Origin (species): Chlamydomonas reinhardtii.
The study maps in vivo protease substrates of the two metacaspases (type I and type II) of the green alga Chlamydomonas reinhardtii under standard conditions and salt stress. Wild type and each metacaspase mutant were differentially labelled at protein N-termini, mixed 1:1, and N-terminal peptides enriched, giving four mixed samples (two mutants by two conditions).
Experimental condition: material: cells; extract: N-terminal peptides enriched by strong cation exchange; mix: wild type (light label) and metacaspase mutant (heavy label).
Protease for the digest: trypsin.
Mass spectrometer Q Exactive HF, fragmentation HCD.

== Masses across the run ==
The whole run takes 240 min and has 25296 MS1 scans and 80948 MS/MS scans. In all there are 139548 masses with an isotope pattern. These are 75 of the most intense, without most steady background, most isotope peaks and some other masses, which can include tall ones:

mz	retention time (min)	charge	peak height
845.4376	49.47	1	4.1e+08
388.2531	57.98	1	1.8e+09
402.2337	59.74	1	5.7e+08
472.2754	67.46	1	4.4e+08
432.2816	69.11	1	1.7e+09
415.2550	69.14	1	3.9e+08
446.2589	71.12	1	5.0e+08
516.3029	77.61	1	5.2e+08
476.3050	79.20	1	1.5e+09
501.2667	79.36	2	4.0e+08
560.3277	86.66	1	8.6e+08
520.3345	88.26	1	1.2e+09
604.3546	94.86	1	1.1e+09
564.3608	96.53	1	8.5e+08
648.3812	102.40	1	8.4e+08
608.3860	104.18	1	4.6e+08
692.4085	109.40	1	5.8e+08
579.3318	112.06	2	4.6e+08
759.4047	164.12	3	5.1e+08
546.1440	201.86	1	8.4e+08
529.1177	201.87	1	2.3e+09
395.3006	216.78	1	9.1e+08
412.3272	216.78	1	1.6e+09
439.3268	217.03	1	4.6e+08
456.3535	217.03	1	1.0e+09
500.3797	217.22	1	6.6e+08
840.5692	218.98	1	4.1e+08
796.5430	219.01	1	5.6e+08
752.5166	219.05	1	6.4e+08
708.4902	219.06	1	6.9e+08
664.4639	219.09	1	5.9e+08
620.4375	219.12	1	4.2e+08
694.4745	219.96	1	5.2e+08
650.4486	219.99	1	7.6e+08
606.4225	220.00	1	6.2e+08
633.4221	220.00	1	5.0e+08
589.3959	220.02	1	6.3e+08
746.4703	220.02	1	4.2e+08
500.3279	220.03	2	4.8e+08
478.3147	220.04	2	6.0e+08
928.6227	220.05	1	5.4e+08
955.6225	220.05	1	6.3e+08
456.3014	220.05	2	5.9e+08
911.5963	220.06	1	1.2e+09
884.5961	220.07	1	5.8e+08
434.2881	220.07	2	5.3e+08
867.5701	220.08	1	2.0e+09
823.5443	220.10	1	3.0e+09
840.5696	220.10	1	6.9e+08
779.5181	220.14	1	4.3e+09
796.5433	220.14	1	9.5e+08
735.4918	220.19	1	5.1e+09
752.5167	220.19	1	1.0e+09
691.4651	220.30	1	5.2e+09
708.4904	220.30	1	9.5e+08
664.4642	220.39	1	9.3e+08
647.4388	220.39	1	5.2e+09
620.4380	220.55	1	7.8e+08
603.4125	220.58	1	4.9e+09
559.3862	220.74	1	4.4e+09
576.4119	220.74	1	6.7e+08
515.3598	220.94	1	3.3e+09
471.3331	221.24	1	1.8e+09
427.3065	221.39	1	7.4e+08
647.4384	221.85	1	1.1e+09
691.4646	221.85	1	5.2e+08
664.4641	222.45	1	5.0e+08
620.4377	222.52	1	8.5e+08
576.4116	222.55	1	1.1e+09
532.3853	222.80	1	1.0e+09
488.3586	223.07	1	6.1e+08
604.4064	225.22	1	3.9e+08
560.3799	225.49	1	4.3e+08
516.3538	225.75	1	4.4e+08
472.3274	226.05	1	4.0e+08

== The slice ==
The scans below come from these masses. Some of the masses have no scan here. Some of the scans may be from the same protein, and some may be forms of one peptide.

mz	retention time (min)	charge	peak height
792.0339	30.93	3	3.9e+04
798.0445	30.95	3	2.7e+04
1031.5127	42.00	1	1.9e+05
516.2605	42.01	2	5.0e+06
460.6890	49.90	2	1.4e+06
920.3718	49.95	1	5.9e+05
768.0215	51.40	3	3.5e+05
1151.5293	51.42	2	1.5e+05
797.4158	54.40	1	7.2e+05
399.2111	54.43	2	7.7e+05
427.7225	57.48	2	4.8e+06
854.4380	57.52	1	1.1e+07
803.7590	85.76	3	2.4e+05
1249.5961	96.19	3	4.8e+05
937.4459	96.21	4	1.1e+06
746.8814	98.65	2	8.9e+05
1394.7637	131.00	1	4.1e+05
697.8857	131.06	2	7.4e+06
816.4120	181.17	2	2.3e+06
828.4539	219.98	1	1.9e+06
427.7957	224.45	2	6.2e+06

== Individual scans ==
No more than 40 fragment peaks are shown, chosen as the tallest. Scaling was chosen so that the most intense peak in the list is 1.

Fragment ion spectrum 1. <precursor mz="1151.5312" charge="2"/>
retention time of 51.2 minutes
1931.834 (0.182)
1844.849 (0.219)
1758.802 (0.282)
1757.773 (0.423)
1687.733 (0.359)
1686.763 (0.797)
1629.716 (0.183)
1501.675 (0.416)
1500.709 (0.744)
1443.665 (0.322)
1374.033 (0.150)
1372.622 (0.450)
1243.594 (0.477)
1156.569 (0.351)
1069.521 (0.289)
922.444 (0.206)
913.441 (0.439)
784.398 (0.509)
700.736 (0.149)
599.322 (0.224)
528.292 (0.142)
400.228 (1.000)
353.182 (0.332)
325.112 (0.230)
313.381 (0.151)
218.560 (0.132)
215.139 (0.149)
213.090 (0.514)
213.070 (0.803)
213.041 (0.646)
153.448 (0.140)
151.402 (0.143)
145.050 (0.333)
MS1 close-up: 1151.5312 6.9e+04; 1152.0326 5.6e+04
Proposed peptides:
#1 ELQSSAGEGAESSGVEGQAQPQR (0.99)
From: Rhodanese domain-containing protein (CHLRE_09g416850v5, A0A2K3DG19)
Interpreted peaks: 215.139 is a2 | 353.182 is b3-H2O | 400.228 is y3 | 528.292 is y4 | 599.322 is y5 | 784.398 is y7 | 913.441 is y8 | 1069.521 is y10 | 1156.569 is y11 | 1243.594 is y12 | 1372.622 is y13 | 1443.665 is y14 | 1500.709 is y15 | 1629.716 is y16 | 1686.763 is y17 | 1757.773 is y18 | 1844.849 is y19 | 1931.834 is y20

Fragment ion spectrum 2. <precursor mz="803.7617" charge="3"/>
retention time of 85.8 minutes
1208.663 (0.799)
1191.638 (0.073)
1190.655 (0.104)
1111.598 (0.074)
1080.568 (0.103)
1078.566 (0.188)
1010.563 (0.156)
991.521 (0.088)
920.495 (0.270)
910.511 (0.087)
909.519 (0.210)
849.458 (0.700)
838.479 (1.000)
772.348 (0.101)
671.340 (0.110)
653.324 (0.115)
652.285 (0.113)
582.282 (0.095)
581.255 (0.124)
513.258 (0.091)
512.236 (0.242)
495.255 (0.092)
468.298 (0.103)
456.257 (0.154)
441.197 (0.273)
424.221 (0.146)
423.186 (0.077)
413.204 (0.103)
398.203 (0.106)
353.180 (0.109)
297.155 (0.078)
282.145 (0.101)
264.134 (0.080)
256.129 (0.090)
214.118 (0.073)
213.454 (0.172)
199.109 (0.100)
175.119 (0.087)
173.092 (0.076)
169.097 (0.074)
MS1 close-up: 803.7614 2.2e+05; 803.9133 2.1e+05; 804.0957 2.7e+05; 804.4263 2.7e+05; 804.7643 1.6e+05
Proposed peptides:
#1 AAATTTTAPATATAPTTAPTTAPVPR (0.90)
From: 3'-5' exonuclease domain-containing protein (CHLRE_16g672100v5, A0A2K3CVN6)
Interpreted peaks: 169.097 is AP internal | 173.092 is AT internal | 175.119 is y1 | 199.109 is PT internal | 214.118 is b3 | 297.155 is b4-H2O | 398.203 is b5-H2O | 468.298 is y4 | 671.340 is b8-H2O | 838.479 is y8 | 909.519 is y9 | 1010.563 is y10 | 1111.598 is y11 | 1190.655 is y12-H2O | 1191.638 is y12-NH3 | 1208.663 is y12

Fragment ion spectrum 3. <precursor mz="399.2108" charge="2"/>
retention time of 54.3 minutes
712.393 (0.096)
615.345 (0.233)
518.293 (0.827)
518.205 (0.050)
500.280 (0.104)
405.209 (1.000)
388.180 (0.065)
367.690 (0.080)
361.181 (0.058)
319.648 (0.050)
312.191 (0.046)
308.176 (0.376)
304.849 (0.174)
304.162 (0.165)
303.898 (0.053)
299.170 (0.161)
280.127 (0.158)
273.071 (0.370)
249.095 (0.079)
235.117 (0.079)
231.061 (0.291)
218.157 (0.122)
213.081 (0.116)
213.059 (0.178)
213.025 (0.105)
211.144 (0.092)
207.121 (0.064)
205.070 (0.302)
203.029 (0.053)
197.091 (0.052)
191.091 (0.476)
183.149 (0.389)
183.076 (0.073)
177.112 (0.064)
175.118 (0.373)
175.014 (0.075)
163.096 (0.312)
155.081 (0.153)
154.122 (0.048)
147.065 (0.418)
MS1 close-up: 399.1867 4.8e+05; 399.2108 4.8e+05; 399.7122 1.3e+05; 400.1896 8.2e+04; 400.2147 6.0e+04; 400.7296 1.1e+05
Proposed peptides:
#1 [Gln->pyro-Glu]-QAPLTER (0.99)
From: OCRE domain-containing protein (CHLRE_04g221350v5, A0A2K3DUA0)
Interpreted peaks: 155.081 is a2 | 175.118 is y1 | 183.076 is b2 | 183.149 is PL-CO internal | 211.144 is PL internal | 280.127 is b3 | 299.170 is y5-H2O^2 | 304.162 is y2 | 308.176 is y5^2 | 312.191 is PLT internal | 388.180 is y3-NH3 | 405.209 is y3 | 500.280 is y4-H2O | 518.293 is y4 | 615.345 is y5

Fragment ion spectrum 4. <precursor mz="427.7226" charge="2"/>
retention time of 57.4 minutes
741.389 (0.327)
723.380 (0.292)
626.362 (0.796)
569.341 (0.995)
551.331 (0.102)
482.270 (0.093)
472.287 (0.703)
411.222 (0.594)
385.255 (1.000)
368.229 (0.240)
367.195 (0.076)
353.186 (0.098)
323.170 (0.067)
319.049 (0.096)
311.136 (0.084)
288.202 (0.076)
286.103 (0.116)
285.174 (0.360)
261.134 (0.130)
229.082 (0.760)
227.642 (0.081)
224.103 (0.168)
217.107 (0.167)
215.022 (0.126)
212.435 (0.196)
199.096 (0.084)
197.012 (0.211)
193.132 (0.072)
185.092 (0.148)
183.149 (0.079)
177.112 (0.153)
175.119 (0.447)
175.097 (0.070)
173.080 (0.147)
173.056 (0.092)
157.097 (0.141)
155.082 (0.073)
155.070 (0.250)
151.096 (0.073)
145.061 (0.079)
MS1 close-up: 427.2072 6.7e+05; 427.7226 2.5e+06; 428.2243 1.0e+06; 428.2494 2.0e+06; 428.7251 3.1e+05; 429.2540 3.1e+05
Proposed peptides:
#1 [Acetyl]-ADGPSPIR (0.99)
From: Uncharacterized protein (CHLRE_12g532100v5, A0A2K3D4W3)
Interpreted peaks: 145.061 is DG-CO internal | 155.082 is GP internal | 157.097 is PS-CO internal | 173.056 is DG internal | 175.119 is y1 | 185.092 is PS internal | 227.642 is y4-H2O^2 | 229.082 is b2 | 285.174 is y5^2 | 286.103 is b3 | 288.202 is y2 | 368.229 is y3-NH3 | 385.255 is y3 | 472.287 is y4 | 551.331 is y5-H2O | 569.341 is y5 | 626.362 is y6 | 723.380 is y7-H2O | 741.389 is y7

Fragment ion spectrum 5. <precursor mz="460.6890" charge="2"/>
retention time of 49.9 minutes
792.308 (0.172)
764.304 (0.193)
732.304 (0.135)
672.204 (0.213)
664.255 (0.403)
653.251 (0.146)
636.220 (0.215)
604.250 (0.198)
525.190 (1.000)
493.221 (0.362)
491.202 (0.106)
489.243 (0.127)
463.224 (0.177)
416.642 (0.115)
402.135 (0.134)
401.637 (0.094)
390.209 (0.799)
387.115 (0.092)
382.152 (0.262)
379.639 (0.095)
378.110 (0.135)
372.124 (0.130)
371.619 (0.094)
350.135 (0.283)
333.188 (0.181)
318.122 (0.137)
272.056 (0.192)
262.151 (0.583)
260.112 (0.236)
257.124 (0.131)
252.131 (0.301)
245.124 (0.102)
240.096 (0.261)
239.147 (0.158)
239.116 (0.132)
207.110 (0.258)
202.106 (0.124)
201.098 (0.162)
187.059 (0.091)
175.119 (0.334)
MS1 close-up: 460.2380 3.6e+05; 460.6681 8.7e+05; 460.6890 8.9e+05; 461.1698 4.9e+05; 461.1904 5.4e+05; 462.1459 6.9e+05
Proposed peptides:
#1 [Acetyl]-M[Oxidation]DPEQSR (0.95)
From: Uncharacterized protein (CHLRE_03g165976v5, A0A2K3DWQ3)
Interpreted peaks: 175.119 is y1 | 245.124 is y2-NH3 | 262.151 is y2 | 390.209 is y3 | 402.135 is b3

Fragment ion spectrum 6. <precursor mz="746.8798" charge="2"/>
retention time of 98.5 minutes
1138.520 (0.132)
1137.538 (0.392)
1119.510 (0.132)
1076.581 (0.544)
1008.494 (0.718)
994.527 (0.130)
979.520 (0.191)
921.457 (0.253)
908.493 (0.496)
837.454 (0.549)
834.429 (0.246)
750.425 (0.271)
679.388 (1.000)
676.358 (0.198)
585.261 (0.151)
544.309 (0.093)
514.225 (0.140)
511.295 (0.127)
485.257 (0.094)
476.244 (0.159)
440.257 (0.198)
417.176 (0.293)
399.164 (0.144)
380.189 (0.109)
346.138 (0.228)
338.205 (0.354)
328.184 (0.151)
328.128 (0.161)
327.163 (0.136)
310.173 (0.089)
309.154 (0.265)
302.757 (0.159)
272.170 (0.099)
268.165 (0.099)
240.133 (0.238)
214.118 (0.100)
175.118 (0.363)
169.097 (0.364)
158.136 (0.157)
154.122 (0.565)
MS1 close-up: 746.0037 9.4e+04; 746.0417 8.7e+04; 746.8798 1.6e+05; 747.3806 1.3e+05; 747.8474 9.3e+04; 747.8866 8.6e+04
Proposed peptides:
#1 [Gln->pyro-Glu]-QFSAPAASAPAAPAPR (0.99)
From: 3'-5' exonuclease domain-containing protein (CHLRE_16g672100v5, A0A2K3CVN6)
Interpreted peaks: 169.097 is AP internal | 175.118 is y1 | 240.133 is APA internal | 272.170 is y2 | 327.163 is SAPA internal | 328.128 is b3-H2O | 346.138 is b3 | 399.164 is b4-H2O | 417.176 is b4 | 440.257 is y4 | 511.295 is y5 | 514.225 is b5 | 585.261 is b6 | 679.388 is y7 | 750.425 is y8 | 837.454 is y9 | 908.493 is y10 | 979.520 is y11 | 1076.581 is y12

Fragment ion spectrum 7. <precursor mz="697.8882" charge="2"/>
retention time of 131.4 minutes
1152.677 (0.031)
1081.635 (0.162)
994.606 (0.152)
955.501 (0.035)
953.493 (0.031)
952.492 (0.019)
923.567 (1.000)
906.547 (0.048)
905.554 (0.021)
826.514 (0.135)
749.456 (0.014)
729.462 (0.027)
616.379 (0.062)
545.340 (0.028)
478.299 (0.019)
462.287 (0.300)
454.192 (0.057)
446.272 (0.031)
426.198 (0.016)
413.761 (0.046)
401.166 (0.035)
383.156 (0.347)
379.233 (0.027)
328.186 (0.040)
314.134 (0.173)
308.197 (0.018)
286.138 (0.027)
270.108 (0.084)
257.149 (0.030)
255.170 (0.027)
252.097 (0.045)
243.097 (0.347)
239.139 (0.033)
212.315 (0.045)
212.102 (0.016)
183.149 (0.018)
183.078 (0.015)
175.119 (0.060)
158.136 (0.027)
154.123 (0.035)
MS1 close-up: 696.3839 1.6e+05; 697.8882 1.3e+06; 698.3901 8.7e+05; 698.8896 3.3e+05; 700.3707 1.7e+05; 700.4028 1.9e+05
Proposed peptides:
#1 [Acetyl]-AEASAPPIAVSALR (0.99)
From: RRM domain-containing protein (CHLRE_02g101950v5, A0A2K3E2C0)
Interpreted peaks: 175.119 is y1 | 243.097 is b2 | 286.138 is a3 | 308.197 is PPI internal | 314.134 is b3 | 379.233 is APPI internal | 383.156 is b4-H2O | 401.166 is b4 | 413.761 is y8^2 | 446.272 is y4 | 454.192 is b5-H2O | 462.287 is y9^2 | 478.299 is PPIAV internal | 545.340 is y5 | 616.379 is y6 | 729.462 is y7 | 826.514 is y8 | 905.554 is y9-H2O | 906.547 is y9-NH3 | 923.567 is y9 | 994.606 is y10 | 1081.635 is y11 | 1152.677 is y12

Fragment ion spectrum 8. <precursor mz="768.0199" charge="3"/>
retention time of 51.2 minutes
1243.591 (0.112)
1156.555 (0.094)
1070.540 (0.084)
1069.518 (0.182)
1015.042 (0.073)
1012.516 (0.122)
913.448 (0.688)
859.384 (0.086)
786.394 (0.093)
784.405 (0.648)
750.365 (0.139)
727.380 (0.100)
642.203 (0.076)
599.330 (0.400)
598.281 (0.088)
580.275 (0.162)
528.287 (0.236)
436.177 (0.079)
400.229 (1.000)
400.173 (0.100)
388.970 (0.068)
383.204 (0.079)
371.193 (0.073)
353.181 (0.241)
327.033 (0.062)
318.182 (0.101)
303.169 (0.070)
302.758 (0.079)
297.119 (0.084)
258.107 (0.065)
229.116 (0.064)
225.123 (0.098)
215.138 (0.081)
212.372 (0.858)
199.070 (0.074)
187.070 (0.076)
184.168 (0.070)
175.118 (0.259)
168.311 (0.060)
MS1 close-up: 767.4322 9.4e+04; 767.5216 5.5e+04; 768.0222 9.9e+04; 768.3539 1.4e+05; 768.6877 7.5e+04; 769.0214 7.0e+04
Same neutral mass as scan 1, at another charge and at about the same time. The peaks in common include that scan's y3, y4, y5, y7, y8, y10, y11 and y12.
Proposed peptides:
#1 ELQSSAGEGAESSGVEGQAQPQR (0.99)
From: Rhodanese domain-containing protein (CHLRE_09g416850v5, A0A2K3DG19)
Interpreted peaks: 175.118 is y1 | 187.070 is GE internal | 215.138 is a2 | 225.123 is b2-H2O | 229.116 is VE internal | 258.107 is AGE internal | 353.181 is b3-H2O | 371.193 is b3 | 383.204 is y3-NH3 | 400.229 is y3 | 528.287 is y4 | 598.281 is b6-H2O | 599.330 is y5 | 727.380 is y6 | 784.405 is y7 | 859.384 is b9 | 913.448 is y8 | 1012.516 is y9 | 1069.518 is y10 | 1156.555 is y11 | 1243.591 is y12

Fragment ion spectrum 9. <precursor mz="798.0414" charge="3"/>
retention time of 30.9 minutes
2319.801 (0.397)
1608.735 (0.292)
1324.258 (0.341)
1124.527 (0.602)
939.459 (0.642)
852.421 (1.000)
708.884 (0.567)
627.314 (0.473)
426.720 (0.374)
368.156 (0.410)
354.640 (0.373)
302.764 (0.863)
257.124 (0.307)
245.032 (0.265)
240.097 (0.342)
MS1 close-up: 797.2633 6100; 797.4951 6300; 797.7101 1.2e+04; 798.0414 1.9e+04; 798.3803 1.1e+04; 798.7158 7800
Proposed peptides:
#1 QQQQQGQGQQQGQSPQGGSGPPR isolated at M+1 (0.40)
From: JmjC domain-containing protein (CHLRE_16g694201v5, A0A2K3CSE4), if the peptide is right
Interpreted peaks: 240.097 is b2-NH3 | 257.124 is b2 | 368.156 is b3-NH3 | 426.720 is y9^2 | 627.314 is y7 | 852.421 is y9 | 939.459 is y10 | 1124.527 is y12

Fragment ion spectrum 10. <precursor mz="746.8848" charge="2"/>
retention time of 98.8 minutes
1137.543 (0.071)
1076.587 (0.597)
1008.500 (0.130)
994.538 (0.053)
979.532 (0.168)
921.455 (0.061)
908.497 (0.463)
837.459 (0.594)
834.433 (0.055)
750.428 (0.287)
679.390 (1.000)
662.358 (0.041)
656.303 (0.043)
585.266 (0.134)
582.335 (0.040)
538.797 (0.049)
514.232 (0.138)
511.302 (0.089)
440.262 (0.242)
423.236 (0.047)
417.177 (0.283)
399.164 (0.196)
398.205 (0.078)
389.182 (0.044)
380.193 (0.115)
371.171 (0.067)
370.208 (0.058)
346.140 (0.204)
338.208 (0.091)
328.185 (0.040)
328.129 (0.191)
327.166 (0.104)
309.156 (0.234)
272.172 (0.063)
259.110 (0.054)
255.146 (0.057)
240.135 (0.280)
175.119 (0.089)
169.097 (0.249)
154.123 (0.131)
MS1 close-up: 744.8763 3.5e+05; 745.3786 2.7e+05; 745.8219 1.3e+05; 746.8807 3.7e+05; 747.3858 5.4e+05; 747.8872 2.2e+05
The same precursor as scan 6 and at about the same time. Shared peaks include scan 6's y4, y5, y7, y8, y9, y10, y11 and y12.
Proposed peptides:
#1 [Gln->pyro-Glu]-QFSAPAASAPAAPAPR (0.99)
From: 3'-5' exonuclease domain-containing protein (CHLRE_16g672100v5, A0A2K3CVN6)
Interpreted peaks: 169.097 is AP internal | 175.119 is y1 | 240.135 is APA internal | 255.146 is y2-NH3 | 259.110 is b2 | 272.172 is y2 | 327.166 is SAPA internal | 328.129 is b3-H2O | 346.140 is b3 | 389.182 is a4 | 398.205 is PAASA internal | 399.164 is b4-H2O | 417.177 is b4 | 423.236 is y4-NH3 | 440.262 is y4 | 511.302 is y5 | 514.232 is b5 | 538.797 is y12^2 | 582.335 is y6 | 585.266 is b6 | 656.303 is b7 | 662.358 is y7-NH3 | 679.390 is y7 | 750.428 is y8 | 837.459 is y9 | 908.497 is y10 | 979.532 is y11 | 1076.587 is y12

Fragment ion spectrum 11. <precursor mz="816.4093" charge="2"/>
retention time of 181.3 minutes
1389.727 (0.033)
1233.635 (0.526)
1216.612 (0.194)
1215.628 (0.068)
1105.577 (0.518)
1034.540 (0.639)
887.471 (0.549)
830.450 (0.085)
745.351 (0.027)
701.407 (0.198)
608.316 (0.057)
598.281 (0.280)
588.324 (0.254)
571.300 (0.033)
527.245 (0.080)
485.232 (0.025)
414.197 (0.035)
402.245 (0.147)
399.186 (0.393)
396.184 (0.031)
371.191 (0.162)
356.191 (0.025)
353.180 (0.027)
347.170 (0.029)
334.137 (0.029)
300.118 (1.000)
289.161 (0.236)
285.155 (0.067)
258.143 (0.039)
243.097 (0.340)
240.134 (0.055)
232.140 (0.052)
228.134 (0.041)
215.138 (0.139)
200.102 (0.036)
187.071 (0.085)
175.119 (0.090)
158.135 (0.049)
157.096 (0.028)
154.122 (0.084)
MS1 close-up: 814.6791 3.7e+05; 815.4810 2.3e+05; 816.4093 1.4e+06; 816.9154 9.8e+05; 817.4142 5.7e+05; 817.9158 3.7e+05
Proposed peptides:
#1 [Acetyl]-AEGVQAFGEIWLGGR (0.99)
From: FACT complex subunit SSRP1 (CHLRE_01g029450v5, A0A2K3E6M5)
Interpreted peaks: 157.096 is GV internal | 175.119 is y1 | 187.071 is EG internal | 200.102 is QA internal | 228.134 is VQ internal | 232.140 is y2 | 243.097 is b2 | 285.155 is GVQ internal | 289.161 is y3 | 300.118 is b3 | 334.137 is FGE internal | 347.170 is QAF internal | 356.191 is GVQA internal | 371.191 is a4 | 399.186 is b4 | 402.245 is y4 | 414.197 is EGVQ internal | 527.245 is b5 | 571.300 is y5-NH3 | 588.324 is y5 | 598.281 is b6 | 608.316 is y11-H2O^2 | 701.407 is y6 | 745.351 is b7 | 830.450 is y7 | 887.471 is y8 | 1034.540 is y9 | 1105.577 is y10 | 1215.628 is y11-H2O | 1216.612 is y11-NH3 | 1233.635 is y11 | 1389.727 is y13

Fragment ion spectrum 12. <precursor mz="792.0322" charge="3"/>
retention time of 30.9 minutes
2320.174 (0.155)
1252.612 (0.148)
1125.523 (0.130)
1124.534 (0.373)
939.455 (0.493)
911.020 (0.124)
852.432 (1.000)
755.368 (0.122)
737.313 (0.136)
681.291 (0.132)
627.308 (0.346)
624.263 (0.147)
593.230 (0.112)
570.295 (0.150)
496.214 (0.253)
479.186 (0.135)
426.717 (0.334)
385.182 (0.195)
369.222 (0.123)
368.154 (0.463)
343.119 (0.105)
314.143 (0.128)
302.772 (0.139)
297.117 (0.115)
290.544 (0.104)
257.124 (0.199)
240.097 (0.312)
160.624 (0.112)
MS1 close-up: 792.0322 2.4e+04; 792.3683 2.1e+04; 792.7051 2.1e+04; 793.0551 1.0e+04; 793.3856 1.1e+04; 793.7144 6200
Proposed peptides:
#1 [Gln->pyro-Glu]-QQQQQGQGQQQGQSPQGGSGPPR (0.99)
From: JmjC domain-containing protein (CHLRE_16g694201v5, A0A2K3CSE4)
Interpreted peaks: 240.097 is b2 | 257.124 is QQ internal | 314.143 is QQG internal | 368.154 is b3 | 369.222 is y3 | 385.182 is QQQ internal | 426.717 is y9^2 | 479.186 is b4-NH3 | 496.214 is b4 | 570.295 is y6 | 624.263 is b5 | 627.308 is y7 | 681.291 is b6 | 755.368 is y8 | 852.432 is y9 | 939.455 is y10 | 1124.534 is y12 | 1252.612 is y13

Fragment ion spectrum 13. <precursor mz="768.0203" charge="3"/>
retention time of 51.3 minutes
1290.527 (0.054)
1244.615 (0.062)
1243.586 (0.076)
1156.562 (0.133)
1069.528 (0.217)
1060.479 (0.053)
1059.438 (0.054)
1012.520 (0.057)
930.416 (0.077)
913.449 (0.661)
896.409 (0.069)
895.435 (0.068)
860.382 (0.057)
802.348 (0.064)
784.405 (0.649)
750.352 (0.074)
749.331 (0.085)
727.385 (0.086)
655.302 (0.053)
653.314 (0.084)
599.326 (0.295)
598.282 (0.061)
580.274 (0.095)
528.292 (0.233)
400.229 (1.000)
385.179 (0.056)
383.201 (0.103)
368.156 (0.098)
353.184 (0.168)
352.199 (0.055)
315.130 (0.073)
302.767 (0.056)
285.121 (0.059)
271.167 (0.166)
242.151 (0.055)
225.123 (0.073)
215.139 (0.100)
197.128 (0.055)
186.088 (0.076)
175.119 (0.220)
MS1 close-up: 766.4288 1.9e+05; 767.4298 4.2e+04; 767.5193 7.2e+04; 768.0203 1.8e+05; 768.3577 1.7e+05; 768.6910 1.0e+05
The same precursor as scan 8 and at about the same time. Shared peaks include scan 8's y5, y6, y7, y8, y9, y10, y11 and y12.
Proposed peptides:
#1 ELQSSAGEGAESSGVEGQAQPQR (0.99)
From: Rhodanese domain-containing protein (CHLRE_09g416850v5, A0A2K3DG19)
Interpreted peaks: 175.119 is y1 | 186.088 is GQ internal | 215.139 is a2 | 225.123 is b2-H2O | 242.151 is LQ internal | 315.130 is EGQ internal | 353.184 is b3-H2O | 383.201 is y3-NH3 | 400.229 is y3 | 528.292 is y4 | 598.282 is b6-H2O | 599.326 is y5 | 655.302 is b7-H2O | 727.385 is y6 | 784.405 is y7 | 802.348 is b8 | 895.435 is y8-H2O | 896.409 is y8-NH3 | 913.449 is y8 | 930.416 is b10 | 1012.520 is y9 | 1069.528 is y10 | 1156.562 is y11 | 1243.586 is y12 | 1290.527 is b14

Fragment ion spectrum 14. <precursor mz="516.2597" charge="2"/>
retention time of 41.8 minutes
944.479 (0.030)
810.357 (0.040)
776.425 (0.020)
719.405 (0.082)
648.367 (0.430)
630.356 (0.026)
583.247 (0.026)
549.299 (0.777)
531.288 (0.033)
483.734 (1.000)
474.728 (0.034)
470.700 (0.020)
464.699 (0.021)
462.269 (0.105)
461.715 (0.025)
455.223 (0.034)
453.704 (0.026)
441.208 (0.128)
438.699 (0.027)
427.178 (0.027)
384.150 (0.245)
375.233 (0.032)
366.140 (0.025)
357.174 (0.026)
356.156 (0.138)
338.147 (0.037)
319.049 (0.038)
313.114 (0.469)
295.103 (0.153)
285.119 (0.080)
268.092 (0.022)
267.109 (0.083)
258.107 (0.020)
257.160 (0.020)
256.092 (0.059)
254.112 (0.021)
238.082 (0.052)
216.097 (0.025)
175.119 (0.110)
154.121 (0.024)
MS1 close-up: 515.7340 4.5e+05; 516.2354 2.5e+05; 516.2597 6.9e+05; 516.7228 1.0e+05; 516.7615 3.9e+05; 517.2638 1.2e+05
Proposed peptides:
#1 [Gln->pyro-Glu]-QGSGAVSSTVR (0.99)
From: FACT complex subunit SSRP1 (CHLRE_01g029450v5, A0A2K3E6M5)
Interpreted peaks: 175.119 is y1 | 216.097 is SGA internal | 238.082 is b3-H2O | 256.092 is b3 | 257.160 is y2-NH3 | 285.119 is a4 | 295.103 is b4-H2O | 313.114 is b4 | 356.156 is a5 | 366.140 is b5-H2O | 375.233 is y3 | 384.150 is b5 | 462.269 is y4 | 531.288 is y5-H2O | 549.299 is y5 | 630.356 is y6-H2O | 648.367 is y6 | 719.405 is y7 | 776.425 is y8

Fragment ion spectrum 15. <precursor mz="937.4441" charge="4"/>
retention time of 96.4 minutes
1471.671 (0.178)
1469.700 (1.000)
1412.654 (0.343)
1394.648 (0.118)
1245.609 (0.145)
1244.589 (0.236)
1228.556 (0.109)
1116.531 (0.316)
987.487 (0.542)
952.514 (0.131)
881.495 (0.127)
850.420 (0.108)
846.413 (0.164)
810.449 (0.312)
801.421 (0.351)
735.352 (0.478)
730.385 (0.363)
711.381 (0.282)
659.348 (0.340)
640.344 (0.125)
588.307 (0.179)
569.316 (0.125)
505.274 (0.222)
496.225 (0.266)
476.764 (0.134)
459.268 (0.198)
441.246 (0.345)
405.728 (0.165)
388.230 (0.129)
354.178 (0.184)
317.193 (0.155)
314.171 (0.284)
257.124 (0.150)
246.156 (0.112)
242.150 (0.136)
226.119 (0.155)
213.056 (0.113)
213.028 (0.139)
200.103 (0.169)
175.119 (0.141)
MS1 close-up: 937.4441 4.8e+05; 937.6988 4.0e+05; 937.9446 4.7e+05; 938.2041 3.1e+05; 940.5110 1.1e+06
Proposed peptides:
#1 LQAQQAAVAAGAADGEAGNQAQQQPQQEGEAAAEAAAAR (0.99)
From: OCRE domain-containing protein (CHLRE_04g221350v5, A0A2K3DUA0)
Interpreted peaks: 175.119 is y1 | 200.103 is QA internal | 226.119 is QP internal | 242.150 is b2 | 246.156 is y2 | 257.124 is QQ internal | 317.193 is y3 | 354.178 is QQP internal | 388.230 is y4 | 441.246 is b4 | 459.268 is y5 | 588.307 is y6 | 640.344 is b6 | 659.348 is y7 | 711.381 is b7 | 730.385 is y8 | 735.352 is y15^2 | 801.421 is y9 | 810.449 is b8 | 952.514 is b10 | 987.487 is y11 | 1116.531 is y12 | 1244.589 is y13 | 1469.700 is y15

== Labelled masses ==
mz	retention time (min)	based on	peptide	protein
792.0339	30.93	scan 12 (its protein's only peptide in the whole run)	[Gln->pyro-Glu]-QQQQQGQGQQQGQSPQGGSGPPR	JmjC domain-containing protein (A0A2K3CSE4) (rests on one peptide)
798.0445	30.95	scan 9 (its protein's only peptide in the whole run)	QQQQQGQGQQQGQSPQGGSGPPR isolated at M+1 (only a guess)	JmjC domain-containing protein (A0A2K3CSE4), if the peptide is right (rests on one peptide)
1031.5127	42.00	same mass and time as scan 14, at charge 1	[Gln->pyro-Glu]-QGSGAVSSTVR	FACT complex subunit SSRP1 (A0A2K3E6M5)
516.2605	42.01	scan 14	[Gln->pyro-Glu]-QGSGAVSSTVR	FACT complex subunit SSRP1 (A0A2K3E6M5)
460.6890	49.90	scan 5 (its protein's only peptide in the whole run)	[Acetyl]-M[Oxidation]DPEQSR	Uncharacterized protein (A0A2K3DWQ3) (rests on one peptide)
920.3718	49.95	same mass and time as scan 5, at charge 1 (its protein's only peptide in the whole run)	[Acetyl]-M[Oxidation]DPEQSR	Uncharacterized protein (A0A2K3DWQ3) (rests on one peptide)
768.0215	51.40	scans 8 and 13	ELQSSAGEGAESSGVEGQAQPQR	Rhodanese domain-containing protein (A0A2K3DG19)
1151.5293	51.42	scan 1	ELQSSAGEGAESSGVEGQAQPQR	Rhodanese domain-containing protein (A0A2K3DG19)
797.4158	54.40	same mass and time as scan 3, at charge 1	[Gln->pyro-Glu]-QAPLTER	OCRE domain-containing protein (A0A2K3DUA0)
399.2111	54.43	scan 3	[Gln->pyro-Glu]-QAPLTER	OCRE domain-containing protein (A0A2K3DUA0)
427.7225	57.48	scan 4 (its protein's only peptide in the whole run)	[Acetyl]-ADGPSPIR	Uncharacterized protein (A0A2K3D4W3) (rests on one peptide)
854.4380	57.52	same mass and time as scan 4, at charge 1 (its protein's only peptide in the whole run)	[Acetyl]-ADGPSPIR	Uncharacterized protein (A0A2K3D4W3) (rests on one peptide)
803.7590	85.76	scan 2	AAATTTTAPATATAPTTAPTTAPVPR	3'-5' exonuclease domain-containing protein (A0A2K3CVN6)
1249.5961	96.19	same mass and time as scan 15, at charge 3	LQAQQAAVAAGAADGEAGNQAQQQPQQEGEAAAEAAAAR	OCRE domain-containing protein (A0A2K3DUA0)
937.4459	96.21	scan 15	LQAQQAAVAAGAADGEAGNQAQQQPQQEGEAAAEAAAAR	OCRE domain-containing protein (A0A2K3DUA0)
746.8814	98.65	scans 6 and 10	[Gln->pyro-Glu]-QFSAPAASAPAAPAPR	3'-5' exonuclease domain-containing protein (A0A2K3CVN6)
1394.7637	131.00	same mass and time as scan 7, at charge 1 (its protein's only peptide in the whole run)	[Acetyl]-AEASAPPIAVSALR	RRM domain-containing protein (A0A2K3E2C0) (rests on one peptide)
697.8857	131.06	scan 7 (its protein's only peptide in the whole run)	[Acetyl]-AEASAPPIAVSALR	RRM domain-containing protein (A0A2K3E2C0) (rests on one peptide)
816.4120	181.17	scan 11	[Acetyl]-AEGVQAFGEIWLGGR	FACT complex subunit SSRP1 (A0A2K3E6M5)
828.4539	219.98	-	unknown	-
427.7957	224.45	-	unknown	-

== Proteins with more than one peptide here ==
- Scans 2, 6 and 10: 2 peptides of 3'-5' exonuclease domain-containing protein (CHLRE_16g672100v5, A0A2K3CVN6). These scans cover residues 703-744 of its 1254 residues.
- Scans 3 and 15: 2 peptides of OCRE domain-containing protein (CHLRE_04g221350v5, A0A2K3DUA0). These scans cover residues 188-194 and 245-283 of its 556 residues.
- Scans 11 and 14: 2 peptides of FACT complex subunit SSRP1 (CHLRE_01g029450v5, A0A2K3E6M5). These scans cover residues 2-16 and 400-410 of its 698 residues.